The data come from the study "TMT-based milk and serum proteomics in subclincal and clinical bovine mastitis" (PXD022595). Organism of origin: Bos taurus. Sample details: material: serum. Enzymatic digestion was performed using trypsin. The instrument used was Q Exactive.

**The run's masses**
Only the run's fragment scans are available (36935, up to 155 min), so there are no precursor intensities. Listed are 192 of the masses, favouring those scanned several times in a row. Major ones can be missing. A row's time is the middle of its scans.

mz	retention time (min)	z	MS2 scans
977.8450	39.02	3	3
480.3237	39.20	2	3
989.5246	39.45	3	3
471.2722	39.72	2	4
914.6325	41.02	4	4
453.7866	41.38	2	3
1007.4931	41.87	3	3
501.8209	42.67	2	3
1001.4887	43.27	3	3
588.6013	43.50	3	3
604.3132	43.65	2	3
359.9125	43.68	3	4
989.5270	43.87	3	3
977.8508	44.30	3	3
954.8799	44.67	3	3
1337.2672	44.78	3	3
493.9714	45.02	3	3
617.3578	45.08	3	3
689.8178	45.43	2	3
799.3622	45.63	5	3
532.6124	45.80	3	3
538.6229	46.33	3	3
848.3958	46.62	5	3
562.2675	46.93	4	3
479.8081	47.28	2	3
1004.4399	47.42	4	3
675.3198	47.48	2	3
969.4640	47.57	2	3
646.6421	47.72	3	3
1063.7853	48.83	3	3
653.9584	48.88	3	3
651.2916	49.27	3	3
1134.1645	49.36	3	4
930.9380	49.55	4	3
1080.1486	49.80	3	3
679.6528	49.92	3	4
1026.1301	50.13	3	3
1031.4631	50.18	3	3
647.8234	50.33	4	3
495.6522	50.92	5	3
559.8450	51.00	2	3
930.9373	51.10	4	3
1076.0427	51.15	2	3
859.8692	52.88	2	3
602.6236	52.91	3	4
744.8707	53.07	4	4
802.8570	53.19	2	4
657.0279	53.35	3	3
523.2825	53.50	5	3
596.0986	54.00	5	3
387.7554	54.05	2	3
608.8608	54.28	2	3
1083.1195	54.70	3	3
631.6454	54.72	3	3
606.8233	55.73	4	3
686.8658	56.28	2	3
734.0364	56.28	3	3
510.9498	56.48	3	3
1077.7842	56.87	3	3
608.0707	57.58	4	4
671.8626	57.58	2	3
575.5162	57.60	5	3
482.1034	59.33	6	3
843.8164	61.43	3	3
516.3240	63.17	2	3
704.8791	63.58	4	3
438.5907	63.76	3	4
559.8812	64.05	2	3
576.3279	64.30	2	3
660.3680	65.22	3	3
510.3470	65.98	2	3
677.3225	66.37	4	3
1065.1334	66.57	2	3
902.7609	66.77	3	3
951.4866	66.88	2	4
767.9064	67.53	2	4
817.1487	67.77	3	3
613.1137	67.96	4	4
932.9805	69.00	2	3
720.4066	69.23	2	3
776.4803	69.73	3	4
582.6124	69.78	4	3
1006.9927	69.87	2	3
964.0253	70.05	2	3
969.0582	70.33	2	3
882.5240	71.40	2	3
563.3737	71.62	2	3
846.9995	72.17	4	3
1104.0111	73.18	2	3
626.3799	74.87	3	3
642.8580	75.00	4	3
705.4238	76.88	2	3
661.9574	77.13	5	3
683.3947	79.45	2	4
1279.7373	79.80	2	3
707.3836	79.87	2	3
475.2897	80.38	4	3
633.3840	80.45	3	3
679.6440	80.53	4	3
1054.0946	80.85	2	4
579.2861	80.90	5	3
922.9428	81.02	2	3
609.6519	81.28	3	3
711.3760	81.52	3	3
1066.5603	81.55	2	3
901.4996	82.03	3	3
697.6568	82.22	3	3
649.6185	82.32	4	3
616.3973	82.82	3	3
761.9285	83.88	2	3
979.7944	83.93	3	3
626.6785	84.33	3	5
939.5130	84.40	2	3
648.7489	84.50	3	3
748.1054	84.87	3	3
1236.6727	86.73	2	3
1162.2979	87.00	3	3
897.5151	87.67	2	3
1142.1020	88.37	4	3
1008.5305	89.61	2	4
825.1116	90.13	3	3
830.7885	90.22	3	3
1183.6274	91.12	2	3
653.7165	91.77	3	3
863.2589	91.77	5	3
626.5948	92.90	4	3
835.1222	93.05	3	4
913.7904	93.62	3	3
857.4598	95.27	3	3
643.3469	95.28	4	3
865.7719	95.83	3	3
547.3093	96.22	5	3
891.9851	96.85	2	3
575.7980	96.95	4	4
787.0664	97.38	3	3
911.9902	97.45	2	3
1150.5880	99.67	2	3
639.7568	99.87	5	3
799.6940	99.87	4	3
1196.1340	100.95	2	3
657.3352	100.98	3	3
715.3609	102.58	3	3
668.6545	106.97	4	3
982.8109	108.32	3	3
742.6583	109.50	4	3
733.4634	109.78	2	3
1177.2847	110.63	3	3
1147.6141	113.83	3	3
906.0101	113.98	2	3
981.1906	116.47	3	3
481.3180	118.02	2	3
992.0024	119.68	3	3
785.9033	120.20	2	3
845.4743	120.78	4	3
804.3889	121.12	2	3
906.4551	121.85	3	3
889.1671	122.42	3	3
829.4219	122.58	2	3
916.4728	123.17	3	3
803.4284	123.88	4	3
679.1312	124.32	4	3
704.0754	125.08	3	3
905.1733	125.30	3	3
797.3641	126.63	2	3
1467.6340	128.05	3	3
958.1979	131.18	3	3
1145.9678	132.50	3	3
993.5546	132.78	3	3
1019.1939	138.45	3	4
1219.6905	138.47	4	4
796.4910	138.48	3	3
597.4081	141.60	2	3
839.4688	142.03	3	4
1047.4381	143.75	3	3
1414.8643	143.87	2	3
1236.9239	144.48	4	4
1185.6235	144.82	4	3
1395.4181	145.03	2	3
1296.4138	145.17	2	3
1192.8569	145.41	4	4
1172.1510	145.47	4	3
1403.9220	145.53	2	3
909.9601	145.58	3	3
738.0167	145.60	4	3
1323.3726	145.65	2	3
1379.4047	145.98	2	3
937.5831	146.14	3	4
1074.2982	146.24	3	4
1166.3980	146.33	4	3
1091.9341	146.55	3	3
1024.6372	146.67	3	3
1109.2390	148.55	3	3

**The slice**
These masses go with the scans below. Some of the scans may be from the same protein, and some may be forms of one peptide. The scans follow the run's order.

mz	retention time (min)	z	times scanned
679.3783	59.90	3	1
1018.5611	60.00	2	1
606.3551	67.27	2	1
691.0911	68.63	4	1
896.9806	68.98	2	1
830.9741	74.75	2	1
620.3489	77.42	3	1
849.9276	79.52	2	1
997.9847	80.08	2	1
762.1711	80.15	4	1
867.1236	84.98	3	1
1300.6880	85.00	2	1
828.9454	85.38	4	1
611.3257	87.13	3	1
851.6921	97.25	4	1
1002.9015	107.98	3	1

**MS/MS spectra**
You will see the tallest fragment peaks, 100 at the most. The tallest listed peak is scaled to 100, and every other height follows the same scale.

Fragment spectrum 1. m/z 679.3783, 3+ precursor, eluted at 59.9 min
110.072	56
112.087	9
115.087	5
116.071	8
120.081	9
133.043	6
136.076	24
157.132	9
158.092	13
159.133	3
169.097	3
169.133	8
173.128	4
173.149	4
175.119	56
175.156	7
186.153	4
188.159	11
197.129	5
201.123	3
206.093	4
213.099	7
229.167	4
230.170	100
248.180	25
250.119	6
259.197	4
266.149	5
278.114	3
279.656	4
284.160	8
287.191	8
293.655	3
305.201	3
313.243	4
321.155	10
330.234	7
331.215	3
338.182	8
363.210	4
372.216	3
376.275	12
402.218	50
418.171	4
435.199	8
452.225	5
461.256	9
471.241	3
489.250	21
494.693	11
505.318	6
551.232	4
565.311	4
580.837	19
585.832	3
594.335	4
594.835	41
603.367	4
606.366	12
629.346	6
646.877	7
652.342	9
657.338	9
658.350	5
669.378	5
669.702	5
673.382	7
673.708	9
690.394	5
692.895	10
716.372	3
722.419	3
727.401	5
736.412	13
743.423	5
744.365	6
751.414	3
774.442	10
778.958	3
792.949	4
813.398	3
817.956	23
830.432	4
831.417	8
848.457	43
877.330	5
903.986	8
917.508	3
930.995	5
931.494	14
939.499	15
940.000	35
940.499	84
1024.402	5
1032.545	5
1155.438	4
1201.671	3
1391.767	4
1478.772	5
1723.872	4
Plausible peptides:
#1 [+229.1629]-GDSPASSK[+229.1629]PVSINYR | secure
Protein: Fibronectin (FN1, P07589)
Ion assignments:
y1: 175.119
y2: 338.182
y3: 452.225
y4: 565.311
y5: 652.342
y6: 751.414
y7: 848.457
y8++: 603.367
y9++: 646.877
y10++: 690.394
y12++: 774.442
y13++: 817.956
b1: 287.191
b2: 402.218
b3: 489.250
b5: 657.338
b6: 744.365
b8++: 594.835
b10++: 692.895
b11++: 736.412
b12++: 792.949
b14++: 931.494
y1-NH3: 158.092
y2-NH3: 321.155
y3-NH3: 435.199
b3-H2O: 471.241
b7-H2O: 813.398
b8-H2O++: 585.832
b11-H2O++: 727.401
a1: 259.197
a3: 461.256
a5: 629.346
parent-H2O+++: 673.382
parent-NH3+++: 673.708
PA internal: 169.097
PV-CO internal: 169.133
SI-CO internal: 173.128
PV internal: 197.129
SI internal: 201.123
NY-CO internal: 250.119
PVS-H2O internal: 266.149
NY internal: 278.114
PVS internal: 284.160
imm R-NH3: 112.087
imm Y: 136.076
cleaved tag: 230.170

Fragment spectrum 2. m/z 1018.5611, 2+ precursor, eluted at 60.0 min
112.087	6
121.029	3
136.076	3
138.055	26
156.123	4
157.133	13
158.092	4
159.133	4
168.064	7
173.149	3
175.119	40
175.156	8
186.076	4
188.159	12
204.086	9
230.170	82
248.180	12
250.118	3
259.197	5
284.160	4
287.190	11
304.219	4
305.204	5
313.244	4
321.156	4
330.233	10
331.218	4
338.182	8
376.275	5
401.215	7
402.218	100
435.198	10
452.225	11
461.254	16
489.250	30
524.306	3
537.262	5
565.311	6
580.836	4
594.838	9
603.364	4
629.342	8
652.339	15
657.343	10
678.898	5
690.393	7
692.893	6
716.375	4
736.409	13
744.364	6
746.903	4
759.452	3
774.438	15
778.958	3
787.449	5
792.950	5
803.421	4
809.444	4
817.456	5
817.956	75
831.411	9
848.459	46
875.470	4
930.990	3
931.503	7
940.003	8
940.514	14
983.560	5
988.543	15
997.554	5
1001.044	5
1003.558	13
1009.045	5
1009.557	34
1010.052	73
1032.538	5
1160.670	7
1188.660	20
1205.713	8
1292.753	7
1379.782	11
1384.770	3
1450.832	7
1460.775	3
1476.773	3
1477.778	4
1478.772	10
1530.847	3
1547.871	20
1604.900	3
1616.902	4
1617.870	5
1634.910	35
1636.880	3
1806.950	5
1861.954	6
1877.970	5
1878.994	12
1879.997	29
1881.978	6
The same neutral mass as scan 1, at another charge and at about the same time. The peaks in common include that scan's y3, y4, y5, y7, y8++, y10++, y12++ and y13++.
Plausible peptides:
#1 [+229.1629]-GDSPASSK[+229.1629]PVSINYR | secure
Protein: Fibronectin (FN1, P07589)
Ion assignments:
y1: 175.119
y2: 338.182
y3: 452.225
y4: 565.311
y5: 652.339
y7: 848.459
y8: 1205.713
y8++: 603.364
y9: 1292.753
y10: 1379.782
y10++: 690.393
y11: 1450.832
y12: 1547.871
y12++: 774.438
y13: 1634.910
y13++: 817.956
y14++: 875.470
b1: 287.190
b2: 402.218
b3: 489.250
b5: 657.343
b6: 744.364
b7: 831.411
b8: 1188.660
b8++: 594.838
b10: 1384.770
b10++: 692.893
b11++: 736.409
b12++: 792.950
b14++: 931.503
y1-NH3: 158.092
y2-NH3: 321.156
y3-NH3: 435.198
y12-NH3: 1530.847
y13-H2O: 1616.902
y13-NH3: 1617.870
y13-NH3++: 809.444
a1: 259.197
a3: 461.254
a5: 629.342
a6: 716.375
a8: 1160.670
parent-H2O++: 1009.557
parent-NH3++: 1010.052
PVS internal: 284.160
imm R-NH3: 112.087
imm Y: 136.076
cleaved tag: 230.170

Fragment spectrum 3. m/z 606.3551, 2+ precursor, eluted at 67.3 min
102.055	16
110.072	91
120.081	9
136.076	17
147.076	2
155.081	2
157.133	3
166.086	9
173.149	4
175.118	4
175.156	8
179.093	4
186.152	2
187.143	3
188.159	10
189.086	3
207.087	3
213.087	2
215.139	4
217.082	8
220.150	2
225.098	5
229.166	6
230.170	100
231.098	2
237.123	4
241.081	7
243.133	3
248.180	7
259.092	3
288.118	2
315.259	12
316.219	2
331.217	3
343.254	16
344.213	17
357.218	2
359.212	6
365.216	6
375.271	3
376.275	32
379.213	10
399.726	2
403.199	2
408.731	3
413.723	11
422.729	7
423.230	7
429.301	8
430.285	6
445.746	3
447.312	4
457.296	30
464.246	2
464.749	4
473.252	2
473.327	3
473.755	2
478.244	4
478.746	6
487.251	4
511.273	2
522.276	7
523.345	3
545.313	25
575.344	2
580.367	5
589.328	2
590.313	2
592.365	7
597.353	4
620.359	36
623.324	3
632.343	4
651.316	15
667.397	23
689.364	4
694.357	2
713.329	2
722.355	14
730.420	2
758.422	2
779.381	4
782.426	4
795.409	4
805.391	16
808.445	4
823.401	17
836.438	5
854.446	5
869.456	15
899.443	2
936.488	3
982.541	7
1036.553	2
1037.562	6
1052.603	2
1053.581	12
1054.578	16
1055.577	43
Plausible peptides:
#1 [+229.1629]-LSDSGFK[+229.1629] | secure
Protein: Fibronectin (FN1, P07589)
Ion assignments:
y1: 376.275
y2: 523.345
y3: 580.367
y4: 667.397
y5: 782.426
y6: 869.456
b1: 343.254
b2: 430.285
b3: 545.313
b4: 632.343
b5: 689.364
b6: 836.438
a1: 315.259
a6: 808.445
parent-H2O++: 597.353
imm F: 120.081
cleaved tag: 230.170

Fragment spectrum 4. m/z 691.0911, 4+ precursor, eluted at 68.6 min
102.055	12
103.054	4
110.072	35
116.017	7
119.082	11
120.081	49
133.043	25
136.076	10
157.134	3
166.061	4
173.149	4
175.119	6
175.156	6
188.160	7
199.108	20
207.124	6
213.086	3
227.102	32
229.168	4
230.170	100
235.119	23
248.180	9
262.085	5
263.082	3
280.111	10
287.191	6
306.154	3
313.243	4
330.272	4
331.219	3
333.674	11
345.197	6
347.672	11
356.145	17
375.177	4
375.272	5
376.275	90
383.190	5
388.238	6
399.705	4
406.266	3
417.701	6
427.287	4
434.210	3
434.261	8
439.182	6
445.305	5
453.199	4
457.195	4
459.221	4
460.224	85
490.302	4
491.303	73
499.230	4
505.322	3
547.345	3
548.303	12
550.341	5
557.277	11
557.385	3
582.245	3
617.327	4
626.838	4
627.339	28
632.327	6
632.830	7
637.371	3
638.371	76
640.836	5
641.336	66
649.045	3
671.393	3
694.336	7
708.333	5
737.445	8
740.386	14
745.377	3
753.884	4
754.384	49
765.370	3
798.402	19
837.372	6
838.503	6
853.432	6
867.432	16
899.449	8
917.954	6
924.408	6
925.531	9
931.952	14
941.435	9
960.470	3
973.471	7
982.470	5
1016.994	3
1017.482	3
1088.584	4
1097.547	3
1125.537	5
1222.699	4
Plausible peptides:
#1 [+229.1629]-GFNC[+57.0215]ESK[+229.1629]PEPEETC[+57.0215]FDK[+229.1629] | secure
Protein: Fibronectin (FN1, P07589)
Ion assignments:
y1: 376.275
y2: 491.303
y3: 638.371
y4: 798.402
y4++: 399.705
y5: 899.449
b1: 287.191
b2: 434.261
b3: 548.303
b4: 708.333
b5: 837.372
b6: 924.408
b7++: 641.336
b9++: 754.384
b11++: 867.432
b12++: 931.952
b13++: 982.470
b7-H2O++: 632.327
b9-H2O++: 745.377
b13-H2O++: 973.471
a2: 406.266
PE-CO internal: 199.108
PE internal: 227.102
TC[+57.0215] internal: 262.085
EPE internal: 356.145
PEPE internal: 453.199
PEET internal: 457.195
PEPEE internal: 582.245
ESK[+229.1629]P internal: 671.393
imm E: 102.055
imm F: 120.081
imm C(cam): 133.043
cleaved tag: 230.170
b7-H2O++ iso1: 632.830

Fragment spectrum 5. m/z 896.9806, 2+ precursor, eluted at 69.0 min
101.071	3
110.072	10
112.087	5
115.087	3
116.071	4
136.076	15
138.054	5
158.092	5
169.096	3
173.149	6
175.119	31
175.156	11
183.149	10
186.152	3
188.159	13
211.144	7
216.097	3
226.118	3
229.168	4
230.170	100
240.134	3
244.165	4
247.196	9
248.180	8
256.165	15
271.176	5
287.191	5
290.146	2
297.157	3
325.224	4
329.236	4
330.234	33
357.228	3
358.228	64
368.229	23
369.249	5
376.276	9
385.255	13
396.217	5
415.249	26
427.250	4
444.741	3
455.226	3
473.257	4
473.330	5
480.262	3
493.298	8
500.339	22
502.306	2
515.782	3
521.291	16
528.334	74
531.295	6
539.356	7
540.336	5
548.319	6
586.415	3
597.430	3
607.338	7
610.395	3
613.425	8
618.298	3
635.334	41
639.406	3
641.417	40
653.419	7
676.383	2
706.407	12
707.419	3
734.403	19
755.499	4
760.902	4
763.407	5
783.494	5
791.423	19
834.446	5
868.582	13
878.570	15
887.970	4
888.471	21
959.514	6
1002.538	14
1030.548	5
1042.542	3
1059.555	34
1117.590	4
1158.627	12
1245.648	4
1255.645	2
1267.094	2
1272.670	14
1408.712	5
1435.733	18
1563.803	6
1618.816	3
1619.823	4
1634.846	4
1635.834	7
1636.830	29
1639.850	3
Plausible peptides:
#1 [+229.1629]-QYNVGPAASQYPLR | secure
Protein: Fibronectin (FN1, P07589)
Ion assignments:
y1: 175.119
y3: 385.255
y4: 548.319
y5: 676.383
y6: 763.407
y7: 834.446
y9: 1002.538
y10: 1059.555
y11: 1158.627
y12: 1272.670
y13: 1435.733
b1: 358.228
b2: 521.291
b3: 635.334
b4: 734.403
b5: 791.423
b6: 888.471
b7: 959.514
b8: 1030.548
b9: 1117.590
b10: 1245.648
b11: 1408.712
y1-NH3: 158.092
y2-NH3: 271.176
y3-NH3: 368.229
y4-NH3: 531.295
y12-NH3: 1255.645
a1: 330.234
a2: 493.298
a3: 607.338
a4: 706.407
parent-H2O++: 887.970
PA internal: 169.096
PL-CO internal: 183.149
PL internal: 211.144
SQ internal: 216.097
GPA internal: 226.118
PAA internal: 240.134
GPAA internal: 297.157
PAASQ internal: 455.226
imm Q: 101.071
imm R-NH3: 112.087
imm Y: 136.076
cleaved tag: 230.170

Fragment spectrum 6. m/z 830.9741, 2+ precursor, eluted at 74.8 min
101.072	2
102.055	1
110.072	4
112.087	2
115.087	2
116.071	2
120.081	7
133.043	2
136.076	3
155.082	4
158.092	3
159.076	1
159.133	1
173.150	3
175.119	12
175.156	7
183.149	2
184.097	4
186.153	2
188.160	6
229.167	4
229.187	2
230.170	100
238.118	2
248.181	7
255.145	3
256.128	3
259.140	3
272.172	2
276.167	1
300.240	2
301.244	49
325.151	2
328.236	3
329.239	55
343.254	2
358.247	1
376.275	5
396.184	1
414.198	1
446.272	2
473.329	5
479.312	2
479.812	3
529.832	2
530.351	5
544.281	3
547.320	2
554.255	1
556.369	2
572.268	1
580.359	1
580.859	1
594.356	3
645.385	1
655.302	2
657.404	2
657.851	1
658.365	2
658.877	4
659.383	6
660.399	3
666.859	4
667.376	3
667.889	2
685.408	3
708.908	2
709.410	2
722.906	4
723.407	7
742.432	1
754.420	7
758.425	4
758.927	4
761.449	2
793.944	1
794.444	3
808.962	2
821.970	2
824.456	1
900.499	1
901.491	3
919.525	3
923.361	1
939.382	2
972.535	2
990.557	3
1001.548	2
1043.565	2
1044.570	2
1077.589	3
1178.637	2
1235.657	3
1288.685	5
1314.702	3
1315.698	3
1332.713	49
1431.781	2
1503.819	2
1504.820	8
Plausible peptides:
#1 [+229.1629]-VPGTSASATLTGLTR | secure
Protein: Fibronectin (FN1, P07589)
Ion assignments:
y1: 175.119
y2: 276.167
y4: 446.272
y5: 547.320
y6: 660.399
y7: 761.449
y9: 919.525
y10: 990.557
y11: 1077.589
y12: 1178.637
y13: 1235.657
y14: 1332.713
y14++: 666.859
b1: 329.239
b6: 742.432
b8: 900.499
b9: 1001.548
y1-NH3: 158.092
y2-NH3: 259.140
y14-H2O: 1314.702
y14-H2O++: 657.851
a1: 301.244
parent-H2O++: 821.970
PG internal: 155.082
GT internal: 159.076
PGT-H2O internal: 238.118
PGT internal: 256.128
PGTSA internal: 414.198
imm R-NH3: 112.087
cleaved tag: 230.170
y14-H2O iso1: 1315.698
Probably mixed in: [+229.1629]-K[+229.1629]QLETEEQAAFPLGGASPR (3+), giving y2 272.172, y6 544.281, y8 754.420, y9 901.491, y11 1043.565

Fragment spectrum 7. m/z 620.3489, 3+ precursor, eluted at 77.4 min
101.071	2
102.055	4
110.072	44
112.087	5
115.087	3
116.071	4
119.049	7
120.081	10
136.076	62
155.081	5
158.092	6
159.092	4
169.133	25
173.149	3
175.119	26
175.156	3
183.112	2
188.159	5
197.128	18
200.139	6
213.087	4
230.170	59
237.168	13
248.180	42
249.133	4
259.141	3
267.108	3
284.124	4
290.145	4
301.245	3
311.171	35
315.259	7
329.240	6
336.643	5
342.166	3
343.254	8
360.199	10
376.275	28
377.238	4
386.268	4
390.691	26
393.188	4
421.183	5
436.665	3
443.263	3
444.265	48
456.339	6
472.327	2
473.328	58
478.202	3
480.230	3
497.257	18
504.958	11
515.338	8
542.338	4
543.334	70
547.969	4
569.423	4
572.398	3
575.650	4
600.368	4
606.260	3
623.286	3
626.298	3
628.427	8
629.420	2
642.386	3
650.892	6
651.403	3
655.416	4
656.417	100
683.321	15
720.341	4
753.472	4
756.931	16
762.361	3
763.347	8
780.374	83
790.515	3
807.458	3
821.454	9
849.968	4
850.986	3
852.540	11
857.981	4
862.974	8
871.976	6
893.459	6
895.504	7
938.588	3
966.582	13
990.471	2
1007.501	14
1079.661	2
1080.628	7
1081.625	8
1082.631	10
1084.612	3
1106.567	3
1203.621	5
Plausible peptides:
#1 [+229.1629]-VDVIPVNLPGEHGQR | secure
Protein: Fibronectin (FN1, P07589)
Ion assignments:
y1: 175.119
y3: 360.199
y4: 497.257
y4++: 249.133
y5: 626.298
y6: 683.321
y6++: 342.166
y7: 780.374
y7++: 390.691
y8: 893.459
y9: 1007.501
y10: 1106.567
y11: 1203.621
b1: 329.240
b2: 444.265
b3: 543.334
b4: 656.417
b5: 753.472
b6: 852.540
b7: 966.582
b8: 1079.661
y1-NH3: 158.092
y4-NH3: 480.230
y7-H2O: 762.361
y7-NH3: 763.347
y9-NH3: 990.471
a1: 301.245
a3: 515.338
a4: 628.427
a7: 938.588
PG internal: 155.081
PV-CO internal: 169.133
PV internal: 197.128
EH internal: 267.108
PGE internal: 284.124
PVN internal: 311.171
PGEH internal: 421.183
PGEHG internal: 478.202
PGEHGQ internal: 606.260
imm Q: 101.071
imm E: 102.055
imm H: 110.072
imm R-NH3: 112.087
cleaved tag: 230.170

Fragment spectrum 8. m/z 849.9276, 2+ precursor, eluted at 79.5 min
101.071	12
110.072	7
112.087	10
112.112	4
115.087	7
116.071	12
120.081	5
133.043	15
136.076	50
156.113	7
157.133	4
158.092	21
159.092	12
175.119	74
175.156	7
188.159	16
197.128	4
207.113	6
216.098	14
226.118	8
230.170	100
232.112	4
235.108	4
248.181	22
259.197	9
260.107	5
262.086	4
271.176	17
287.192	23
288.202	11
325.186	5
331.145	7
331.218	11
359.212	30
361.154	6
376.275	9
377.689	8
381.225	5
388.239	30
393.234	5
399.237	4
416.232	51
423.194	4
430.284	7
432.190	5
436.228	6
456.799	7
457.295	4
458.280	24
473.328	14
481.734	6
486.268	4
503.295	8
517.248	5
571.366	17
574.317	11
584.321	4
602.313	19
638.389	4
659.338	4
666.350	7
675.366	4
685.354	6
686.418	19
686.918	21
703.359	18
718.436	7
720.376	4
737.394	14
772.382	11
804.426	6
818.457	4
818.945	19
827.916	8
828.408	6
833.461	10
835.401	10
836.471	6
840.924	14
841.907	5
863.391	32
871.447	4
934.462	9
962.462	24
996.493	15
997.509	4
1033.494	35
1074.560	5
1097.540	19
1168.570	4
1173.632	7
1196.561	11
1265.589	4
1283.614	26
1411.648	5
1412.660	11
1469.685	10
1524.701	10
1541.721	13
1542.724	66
Plausible peptides:
#1 [+229.1629]-GEWTC[+57.0215]VAYSQLR | secure
Protein: Fibronectin (FN1, P07589)
Ion assignments:
y1: 175.119
y2: 288.202
y4: 503.295
y5: 666.350
y6: 737.394
y7: 836.471
y8: 996.493
y9: 1097.540
y11: 1412.660
b1: 287.192
b2: 416.232
b3: 602.313
b4: 703.359
b5: 863.391
b6: 962.462
b7: 1033.494
b8: 1196.561
b10: 1411.648
y1-NH3: 158.092
y2-NH3: 271.176
y3-NH3: 399.237
y4-NH3: 486.268
y6-NH3: 720.376
y7-H2O: 818.457
b4-H2O: 685.354
b9-H2O: 1265.589
a1: 259.197
a2: 388.239
a3: 574.317
a4: 675.366
a5: 835.401
a6: 934.462
a8: 1168.570
parent-H2O++: 840.924
AY-CO internal: 207.113
SQ internal: 216.098
C[+57.0215]V-CO internal: 232.112
AY internal: 235.108
C[+57.0215]V internal: 260.107
TC[+57.0215] internal: 262.086
C[+57.0215]VA internal: 331.145
TC[+57.0215]V internal: 361.154
TC[+57.0215]VA internal: 432.190
imm Q: 101.071
imm R-NH3: 112.087
imm C(cam): 133.043
imm Y: 136.076
imm W: 159.092
cleaved tag: 230.170

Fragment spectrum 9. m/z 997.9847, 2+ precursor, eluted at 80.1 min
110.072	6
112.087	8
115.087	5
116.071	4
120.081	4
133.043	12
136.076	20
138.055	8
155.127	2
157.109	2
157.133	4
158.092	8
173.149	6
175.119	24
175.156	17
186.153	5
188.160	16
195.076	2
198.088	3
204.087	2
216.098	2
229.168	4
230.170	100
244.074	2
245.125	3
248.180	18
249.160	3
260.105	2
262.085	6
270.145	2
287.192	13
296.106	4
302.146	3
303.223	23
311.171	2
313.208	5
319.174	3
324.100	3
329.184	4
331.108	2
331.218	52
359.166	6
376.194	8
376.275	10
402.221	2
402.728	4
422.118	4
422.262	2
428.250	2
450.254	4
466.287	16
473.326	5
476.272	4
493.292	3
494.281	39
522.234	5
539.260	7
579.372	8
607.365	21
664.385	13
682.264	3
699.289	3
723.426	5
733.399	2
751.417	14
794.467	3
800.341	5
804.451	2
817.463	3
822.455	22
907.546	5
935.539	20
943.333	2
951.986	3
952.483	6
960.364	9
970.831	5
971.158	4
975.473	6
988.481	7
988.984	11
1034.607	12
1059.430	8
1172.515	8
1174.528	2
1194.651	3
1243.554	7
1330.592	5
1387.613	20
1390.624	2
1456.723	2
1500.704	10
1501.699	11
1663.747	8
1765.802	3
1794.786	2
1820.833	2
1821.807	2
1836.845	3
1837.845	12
Plausible peptides:
#1 [+229.1629]-TYLGSALVC[+57.0215]TC[+57.0215]YGGSR selected as M+1 | secure
Protein: Fibronectin (FN1, P07589)
Ion assignments:
y1: 175.119
y3: 319.174
y4: 376.194
y5: 539.260
y6: 699.289
y7: 800.341
y8: 960.364
y9: 1059.430
y10: 1172.515
y11: 1243.554
y12: 1330.592
y13: 1387.613
y14: 1500.704
y15: 1663.747
b1: 331.218
b2: 494.281
b3: 607.365
b4: 664.385
b5: 751.417
b6: 822.455
b7: 935.539
b8: 1034.607
b9: 1194.651
y1-H2O: 157.109
y1-NH3: 158.092
y2-NH3: 245.125
y3-NH3: 302.146
y4-NH3: 359.166
y5-NH3: 522.234
y6-NH3: 682.264
y8-NH3: 943.333
b2-H2O: 476.272
b5-H2O: 733.399
b6-H2O: 804.451
a1: 303.223
a2: 466.287
a3: 579.372
a5: 723.426
a7: 907.546
parent-H2O++: 988.481
parent-NH3++: 988.984
GSA-H2O internal: 198.088
GSA internal: 216.098
C[+57.0215]T-H2O internal: 244.074
VC[+57.0215] internal: 260.105
C[+57.0215]T internal: 262.085
C[+57.0215]Y-CO internal: 296.106
C[+57.0215]Y internal: 324.100
LGSA internal: 329.184
C[+57.0215]TC[+57.0215] internal: 422.118
imm R-NH3: 112.087
imm C(cam): 133.043
imm Y: 136.076
cleaved tag: 230.170
y14 iso1: 1501.699

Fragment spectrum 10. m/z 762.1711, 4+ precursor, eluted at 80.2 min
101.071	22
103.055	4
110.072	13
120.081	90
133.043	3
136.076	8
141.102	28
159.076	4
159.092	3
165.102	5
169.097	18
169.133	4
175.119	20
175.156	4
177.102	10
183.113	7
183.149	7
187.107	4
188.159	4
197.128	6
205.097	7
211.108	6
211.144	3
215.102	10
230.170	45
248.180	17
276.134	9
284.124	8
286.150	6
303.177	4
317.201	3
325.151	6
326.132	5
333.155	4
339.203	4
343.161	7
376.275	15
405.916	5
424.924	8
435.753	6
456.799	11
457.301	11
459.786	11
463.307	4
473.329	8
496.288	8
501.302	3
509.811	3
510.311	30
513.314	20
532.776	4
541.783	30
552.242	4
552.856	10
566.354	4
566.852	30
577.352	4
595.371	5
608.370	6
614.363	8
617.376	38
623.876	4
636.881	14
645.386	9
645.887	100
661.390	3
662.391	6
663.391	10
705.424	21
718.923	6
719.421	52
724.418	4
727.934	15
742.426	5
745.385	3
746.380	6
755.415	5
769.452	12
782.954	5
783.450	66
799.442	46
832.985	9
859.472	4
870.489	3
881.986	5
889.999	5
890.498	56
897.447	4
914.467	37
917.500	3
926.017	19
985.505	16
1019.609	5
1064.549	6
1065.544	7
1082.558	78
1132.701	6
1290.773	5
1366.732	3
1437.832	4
Plausible peptides:
#1 [+229.1629]-TK[+229.1629]TETITGFQVDAIPAN[+0.9840]GQTPIQR | secure
Protein: Fibronectin (FN1, P07589)
Ion assignments:
y1: 175.119
y2: 303.177
y4: 513.314
y5: 614.363
y6: 742.426
y7: 799.442
y8: 914.467
y9: 985.505
y10: 1082.558
y10++: 541.783
y20++: 1064.549
b4++: 459.786
b5: 1019.609
b5++: 510.311
b6: 1132.701
b6++: 566.852
b7++: 617.376
b8: 1290.773
b8++: 645.887
b9: 1437.832
b9++: 719.421
b10++: 783.450
b11++: 832.985
b12++: 890.498
b13++: 926.017
y2-NH3: 286.150
y4-NH3: 496.288
y8-NH3: 897.447
y10-H2O++: 532.776
b5-H2O++: 501.302
b7-H2O++: 608.370
b8-H2O++: 636.881
b12-NH3++: 881.986
b13-NH3++: 917.500
PA-CO internal: 141.102
TG internal: 159.076
PA internal: 169.097
GF-CO internal: 177.102
IP-CO internal: 183.149
VD-CO internal: 187.107
GF internal: 205.097
IP internal: 211.144
VD internal: 215.102
FQ internal: 276.134
PAN[+0.9840] internal: 284.124
GFQ internal: 333.155
PIQ internal: 339.203
QVD internal: 343.161
imm Q: 101.071
imm F: 120.081
cleaved tag: 230.170

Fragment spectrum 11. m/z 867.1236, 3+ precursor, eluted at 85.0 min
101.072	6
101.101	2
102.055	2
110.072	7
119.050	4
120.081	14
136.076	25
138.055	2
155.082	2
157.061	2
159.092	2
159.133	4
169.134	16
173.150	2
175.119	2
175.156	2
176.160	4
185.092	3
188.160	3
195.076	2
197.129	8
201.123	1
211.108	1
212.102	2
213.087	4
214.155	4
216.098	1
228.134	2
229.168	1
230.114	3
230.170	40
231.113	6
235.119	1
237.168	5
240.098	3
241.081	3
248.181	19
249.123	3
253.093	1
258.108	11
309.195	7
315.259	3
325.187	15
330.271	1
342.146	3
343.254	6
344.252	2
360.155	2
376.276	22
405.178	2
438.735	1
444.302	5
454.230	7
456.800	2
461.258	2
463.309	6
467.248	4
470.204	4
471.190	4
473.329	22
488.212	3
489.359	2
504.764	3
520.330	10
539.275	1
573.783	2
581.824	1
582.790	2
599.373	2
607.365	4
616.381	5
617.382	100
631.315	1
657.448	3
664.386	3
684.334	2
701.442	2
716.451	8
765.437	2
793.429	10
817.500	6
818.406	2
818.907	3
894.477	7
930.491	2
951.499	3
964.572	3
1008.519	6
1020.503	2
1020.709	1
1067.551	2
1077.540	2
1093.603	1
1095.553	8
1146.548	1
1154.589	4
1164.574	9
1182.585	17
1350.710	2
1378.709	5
Plausible peptides:
#1 [+229.1629]-ITYGETGGSSPVQEFTVPGSK[+229.1629] | secure
Protein: Fibronectin (FN1, P07589)
Ion assignments:
y1: 376.276
y2: 463.309
y3: 520.330
y4: 617.382
y4++: 309.195
y5: 716.451
y6: 817.500
y7: 964.572
y8: 1093.603
b1: 343.254
b2: 444.302
b3: 607.365
b4: 664.386
b5: 793.429
b6: 894.477
b7: 951.499
b8: 1008.519
b9: 1095.553
b10: 1182.585
b12: 1378.709
y4-H2O: 599.373
b9-H2O: 1077.540
b10-H2O: 1164.574
a1: 315.259
a5: 765.437
a9: 1067.551
a10: 1154.589
a12: 1350.710
PG internal: 155.082
PV-CO internal: 169.134
SP internal: 185.092
PV internal: 197.129
TV internal: 201.123
TGG internal: 216.098
VQ internal: 228.134
QE-CO internal: 230.114
FT-H2O internal: 231.113
QE-H2O internal: 240.098
FT internal: 249.123
QE internal: 258.108
PVQ internal: 325.187
QEF internal: 405.178
PVQE internal: 454.230
imm Q: 101.072
imm E: 102.055
imm F: 120.081
imm Y: 136.076
cleaved tag: 230.170

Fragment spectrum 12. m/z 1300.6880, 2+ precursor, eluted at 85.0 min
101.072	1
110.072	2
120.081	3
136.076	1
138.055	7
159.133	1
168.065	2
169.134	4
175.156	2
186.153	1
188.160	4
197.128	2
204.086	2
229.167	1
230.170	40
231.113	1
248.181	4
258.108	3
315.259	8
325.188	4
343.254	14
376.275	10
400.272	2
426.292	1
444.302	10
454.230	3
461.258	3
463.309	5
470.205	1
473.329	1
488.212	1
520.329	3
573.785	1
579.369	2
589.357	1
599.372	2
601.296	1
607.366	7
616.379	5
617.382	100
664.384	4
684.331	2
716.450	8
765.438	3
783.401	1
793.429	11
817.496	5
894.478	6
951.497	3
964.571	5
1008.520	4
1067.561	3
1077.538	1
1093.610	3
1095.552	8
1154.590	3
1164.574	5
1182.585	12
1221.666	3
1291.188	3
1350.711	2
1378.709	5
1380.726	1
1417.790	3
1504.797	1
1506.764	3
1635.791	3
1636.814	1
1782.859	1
Plausible peptides:
#1 [+229.1629]-ITYGETGGSSPVQEFTVPGSK[+229.1629] selected as M+1 | secure
Protein: Fibronectin (FN1, P07589)
Ion assignments:
y1: 376.275
y2: 463.309
y3: 520.329
y4: 617.382
y5: 716.450
y6: 817.496
y7: 964.571
y8: 1093.610
y9: 1221.666
y11: 1417.790
b1: 343.254
b2: 444.302
b3: 607.366
b4: 664.384
b5: 793.429
b6: 894.478
b7: 951.497
b8: 1008.520
b9: 1095.552
b10: 1182.585
b12: 1378.709
b13: 1506.764
y4-H2O: 599.372
b2-H2O: 426.292
b3-H2O: 589.357
b9-H2O: 1077.538
b10-H2O: 1164.574
a1: 315.259
a3: 579.369
a5: 765.438
a9: 1067.561
a10: 1154.590
a12: 1350.711
parent-H2O++: 1291.188
PV-CO internal: 169.134
PV internal: 197.128
QE internal: 258.108
PVQ internal: 325.188
PVQE internal: 454.230
PVQEF internal: 601.296
imm Q: 101.072
imm F: 120.081
imm Y: 136.076
cleaved tag: 230.170

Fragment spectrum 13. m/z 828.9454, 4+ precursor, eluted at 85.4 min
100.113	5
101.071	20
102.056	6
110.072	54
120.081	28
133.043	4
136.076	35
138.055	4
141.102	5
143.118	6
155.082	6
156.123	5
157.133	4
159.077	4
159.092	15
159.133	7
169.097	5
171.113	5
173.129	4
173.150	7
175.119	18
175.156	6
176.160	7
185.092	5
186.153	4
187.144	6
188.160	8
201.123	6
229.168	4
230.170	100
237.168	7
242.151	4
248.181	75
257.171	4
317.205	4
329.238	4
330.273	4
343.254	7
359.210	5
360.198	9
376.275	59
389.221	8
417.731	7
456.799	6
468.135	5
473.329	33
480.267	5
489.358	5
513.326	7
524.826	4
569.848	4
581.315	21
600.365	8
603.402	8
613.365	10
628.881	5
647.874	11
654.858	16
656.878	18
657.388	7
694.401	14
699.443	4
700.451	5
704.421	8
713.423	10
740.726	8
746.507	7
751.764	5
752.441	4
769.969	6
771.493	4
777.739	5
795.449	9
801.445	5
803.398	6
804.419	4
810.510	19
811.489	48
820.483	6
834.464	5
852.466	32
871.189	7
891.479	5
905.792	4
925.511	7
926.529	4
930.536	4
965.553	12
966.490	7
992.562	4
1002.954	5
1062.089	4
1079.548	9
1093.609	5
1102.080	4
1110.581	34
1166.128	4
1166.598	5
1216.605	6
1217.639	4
Plausible peptides:
#1 [+229.1629]-SYTITGLQPGTDYK[+229.1629]IHLYTLNDNAR | secure
Protein: Fibronectin (FN1, P07589)
Ion assignments:
y1: 175.119
y3: 360.198
y7: 803.398
y9: 1079.548
y10: 1216.605
y13++: 925.511
y17++: 1110.581
y17+++: 740.726
b1: 317.205
b2: 480.267
b3: 581.315
b4: 694.401
b5: 795.449
b6: 852.466
b7: 965.553
b8: 1093.609
y17-NH3++: 1102.080
b6-H2O: 834.464
PGTDYK[+229.1629] internal: 891.479
imm Q: 101.071
imm H: 110.072
imm Y: 136.076
cleaved tag: 230.170

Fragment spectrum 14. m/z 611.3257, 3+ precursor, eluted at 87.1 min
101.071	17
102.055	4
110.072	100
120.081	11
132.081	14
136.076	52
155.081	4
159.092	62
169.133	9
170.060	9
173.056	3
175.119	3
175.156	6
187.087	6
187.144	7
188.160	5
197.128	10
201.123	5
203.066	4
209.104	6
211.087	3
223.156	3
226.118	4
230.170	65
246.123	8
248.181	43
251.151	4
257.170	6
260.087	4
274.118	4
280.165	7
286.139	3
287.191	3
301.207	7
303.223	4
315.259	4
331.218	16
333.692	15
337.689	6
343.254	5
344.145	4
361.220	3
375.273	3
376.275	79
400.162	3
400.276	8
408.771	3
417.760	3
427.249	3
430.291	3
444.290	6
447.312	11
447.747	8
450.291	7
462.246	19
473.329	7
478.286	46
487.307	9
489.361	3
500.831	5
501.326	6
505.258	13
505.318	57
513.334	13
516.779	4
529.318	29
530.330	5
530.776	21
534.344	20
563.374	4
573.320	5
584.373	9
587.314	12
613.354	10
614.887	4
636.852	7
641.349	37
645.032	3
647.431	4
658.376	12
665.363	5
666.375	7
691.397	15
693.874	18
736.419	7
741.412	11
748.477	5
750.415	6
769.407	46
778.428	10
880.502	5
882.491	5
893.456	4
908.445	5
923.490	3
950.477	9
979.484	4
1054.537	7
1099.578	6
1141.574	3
Plausible peptides:
#1 [+229.1629]-TFYQIGDSWEK[+229.1629] | secure
Protein: Fibronectin (FN1, P07589)
Ion assignments:
y1: 376.275
y2: 505.318
y3: 691.397
y4: 778.428
y5: 893.456
y6: 950.477
b1: 331.218
b2: 478.286
b3: 641.349
b4: 769.407
b5: 882.491
b7: 1054.537
b8: 1141.574
y2-H2O: 487.307
y3-NH3++: 337.689
y8-H2O++: 587.314
a1: 303.223
a2: 450.291
a3: 613.354
a4: 741.412
GD internal: 173.056
DS internal: 203.066
SW-CO internal: 246.123
GDS internal: 260.087
SW internal: 274.118
IGD internal: 286.139
imm Q: 101.071
imm E: 102.055
imm F: 120.081
imm Y: 136.076
imm W: 159.092
cleaved tag: 230.170

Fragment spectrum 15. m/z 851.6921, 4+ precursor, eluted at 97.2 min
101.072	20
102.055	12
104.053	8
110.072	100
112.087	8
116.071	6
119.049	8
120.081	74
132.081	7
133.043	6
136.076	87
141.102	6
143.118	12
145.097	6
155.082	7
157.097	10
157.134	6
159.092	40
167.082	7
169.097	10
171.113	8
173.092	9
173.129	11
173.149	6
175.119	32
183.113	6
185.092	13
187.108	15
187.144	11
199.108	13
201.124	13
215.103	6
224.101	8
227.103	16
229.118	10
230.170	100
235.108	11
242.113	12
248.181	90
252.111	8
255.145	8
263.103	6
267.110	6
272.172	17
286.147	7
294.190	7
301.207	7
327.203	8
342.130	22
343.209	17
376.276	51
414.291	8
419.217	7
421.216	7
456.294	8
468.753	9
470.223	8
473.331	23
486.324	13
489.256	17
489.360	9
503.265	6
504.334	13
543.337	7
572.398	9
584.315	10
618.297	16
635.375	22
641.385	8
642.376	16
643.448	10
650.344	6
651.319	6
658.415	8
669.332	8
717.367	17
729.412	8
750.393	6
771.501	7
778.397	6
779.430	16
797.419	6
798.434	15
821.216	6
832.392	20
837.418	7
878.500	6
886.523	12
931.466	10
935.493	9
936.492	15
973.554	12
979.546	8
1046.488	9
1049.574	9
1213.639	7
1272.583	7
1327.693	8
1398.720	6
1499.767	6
Plausible peptides:
#1 QK[+229.1629]TALDSPSGIDFSDITANSFTVHWIAPR | secure
Protein: Fibronectin (FN1, P07589)
Ion assignments:
y1: 175.119
y2: 272.172
y3: 343.209
y4: 456.294
y5: 642.376
y6: 779.430
y7: 878.500
y8: 979.546
y10: 1213.639
y11: 1327.693
y12: 1398.720
y13: 1499.767
y13++: 750.393
b2: 486.324
b3++: 294.190
b4: 658.415
b5: 771.501
b6: 886.523
b7: 973.554
y2-NH3: 255.145
b4-NH3: 641.385
a1: 101.072
PSG-H2O internal: 224.101
PSG internal: 242.113
PSGID internal: 470.223
imm H: 110.072
imm R-NH3: 112.087
imm F: 120.081
imm W: 159.092
cleaved tag: 230.170

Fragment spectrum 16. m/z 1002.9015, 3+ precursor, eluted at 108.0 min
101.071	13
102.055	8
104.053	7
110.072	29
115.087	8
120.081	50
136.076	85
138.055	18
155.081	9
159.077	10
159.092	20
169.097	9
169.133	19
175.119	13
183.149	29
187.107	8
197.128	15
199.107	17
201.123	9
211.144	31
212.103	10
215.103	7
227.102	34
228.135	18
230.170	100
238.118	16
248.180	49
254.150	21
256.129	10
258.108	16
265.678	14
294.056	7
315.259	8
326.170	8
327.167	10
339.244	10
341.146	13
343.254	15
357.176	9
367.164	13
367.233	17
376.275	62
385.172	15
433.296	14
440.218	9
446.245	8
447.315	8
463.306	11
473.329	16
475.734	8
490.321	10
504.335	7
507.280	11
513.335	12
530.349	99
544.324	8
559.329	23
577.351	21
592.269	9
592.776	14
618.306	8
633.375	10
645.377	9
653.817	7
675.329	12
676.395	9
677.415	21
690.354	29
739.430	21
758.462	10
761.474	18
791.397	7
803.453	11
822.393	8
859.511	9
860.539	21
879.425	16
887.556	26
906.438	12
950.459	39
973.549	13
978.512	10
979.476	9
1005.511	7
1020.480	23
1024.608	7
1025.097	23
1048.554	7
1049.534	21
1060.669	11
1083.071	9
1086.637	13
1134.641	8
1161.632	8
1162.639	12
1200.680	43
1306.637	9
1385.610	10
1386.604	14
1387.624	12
Plausible peptides:
#1 [+229.1629]-NSITLTNLNPGTEYVVSIVALNSK[+229.1629] selected as M+1 | secure
Protein: Fibronectin (FN1, P07589)
Ion assignments:
y1: 376.275
y2: 463.306
y3: 577.351
y5: 761.474
y6: 860.539
y8: 1060.669
b3: 544.324
b4: 645.377
b5: 758.462
b6: 859.511
b7: 973.549
b8: 1086.637
b9: 1200.680
PGT-H2O internal: 238.118
PGT internal: 256.129
PGTE internal: 385.172
imm E: 102.055
imm Y: 136.076
cleaved tag: 230.170

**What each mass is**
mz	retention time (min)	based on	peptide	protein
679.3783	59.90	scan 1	[+229.1629]-GDSPASSK[+229.1629]PVSINYR	FN1
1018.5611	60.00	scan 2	[+229.1629]-GDSPASSK[+229.1629]PVSINYR	FN1
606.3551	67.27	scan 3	[+229.1629]-LSDSGFK[+229.1629]	FN1
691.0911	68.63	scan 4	[+229.1629]-GFNC[+57.0215]ESK[+229.1629]PEPEETC[+57.0215]FDK[+229.1629]	FN1
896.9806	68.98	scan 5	[+229.1629]-QYNVGPAASQYPLR	FN1
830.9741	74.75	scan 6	[+229.1629]-VPGTSASATLTGLTR	FN1
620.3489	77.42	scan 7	[+229.1629]-VDVIPVNLPGEHGQR	FN1
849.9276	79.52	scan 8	[+229.1629]-GEWTC[+57.0215]VAYSQLR	FN1
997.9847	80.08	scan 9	[+229.1629]-TYLGSALVC[+57.0215]TC[+57.0215]YGGSR selected as M+1	FN1
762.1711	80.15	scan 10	[+229.1629]-TK[+229.1629]TETITGFQVDAIPAN[+0.9840]GQTPIQR	FN1
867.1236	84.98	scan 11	[+229.1629]-ITYGETGGSSPVQEFTVPGSK[+229.1629]	FN1
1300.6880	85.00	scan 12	[+229.1629]-ITYGETGGSSPVQEFTVPGSK[+229.1629] selected as M+1	FN1
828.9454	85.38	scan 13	[+229.1629]-SYTITGLQPGTDYK[+229.1629]IHLYTLNDNAR	FN1
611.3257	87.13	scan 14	[+229.1629]-TFYQIGDSWEK[+229.1629]	FN1
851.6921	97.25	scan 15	QK[+229.1629]TALDSPSGIDFSDITANSFTVHWIAPR	FN1
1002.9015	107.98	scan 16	[+229.1629]-NSITLTNLNPGTEYVVSIVALNSK[+229.1629] selected as M+1	FN1

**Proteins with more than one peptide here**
- Scans 1, 2, 3, 4, 5, 6, 7, 8, 9, 10, 11, 12, 13, 14, 15 and 16: 14 peptides of Fibronectin (FN1, P07589). These scans cover residues 69-101, 505-516, 569-579, 940-954, 1042-1055, 1446-1474, 1503-1526, 1572-1592, 1617-1631, 1928-1951, 1959-1983, 2242-2256 and 2316-2322 of its 2478 residues.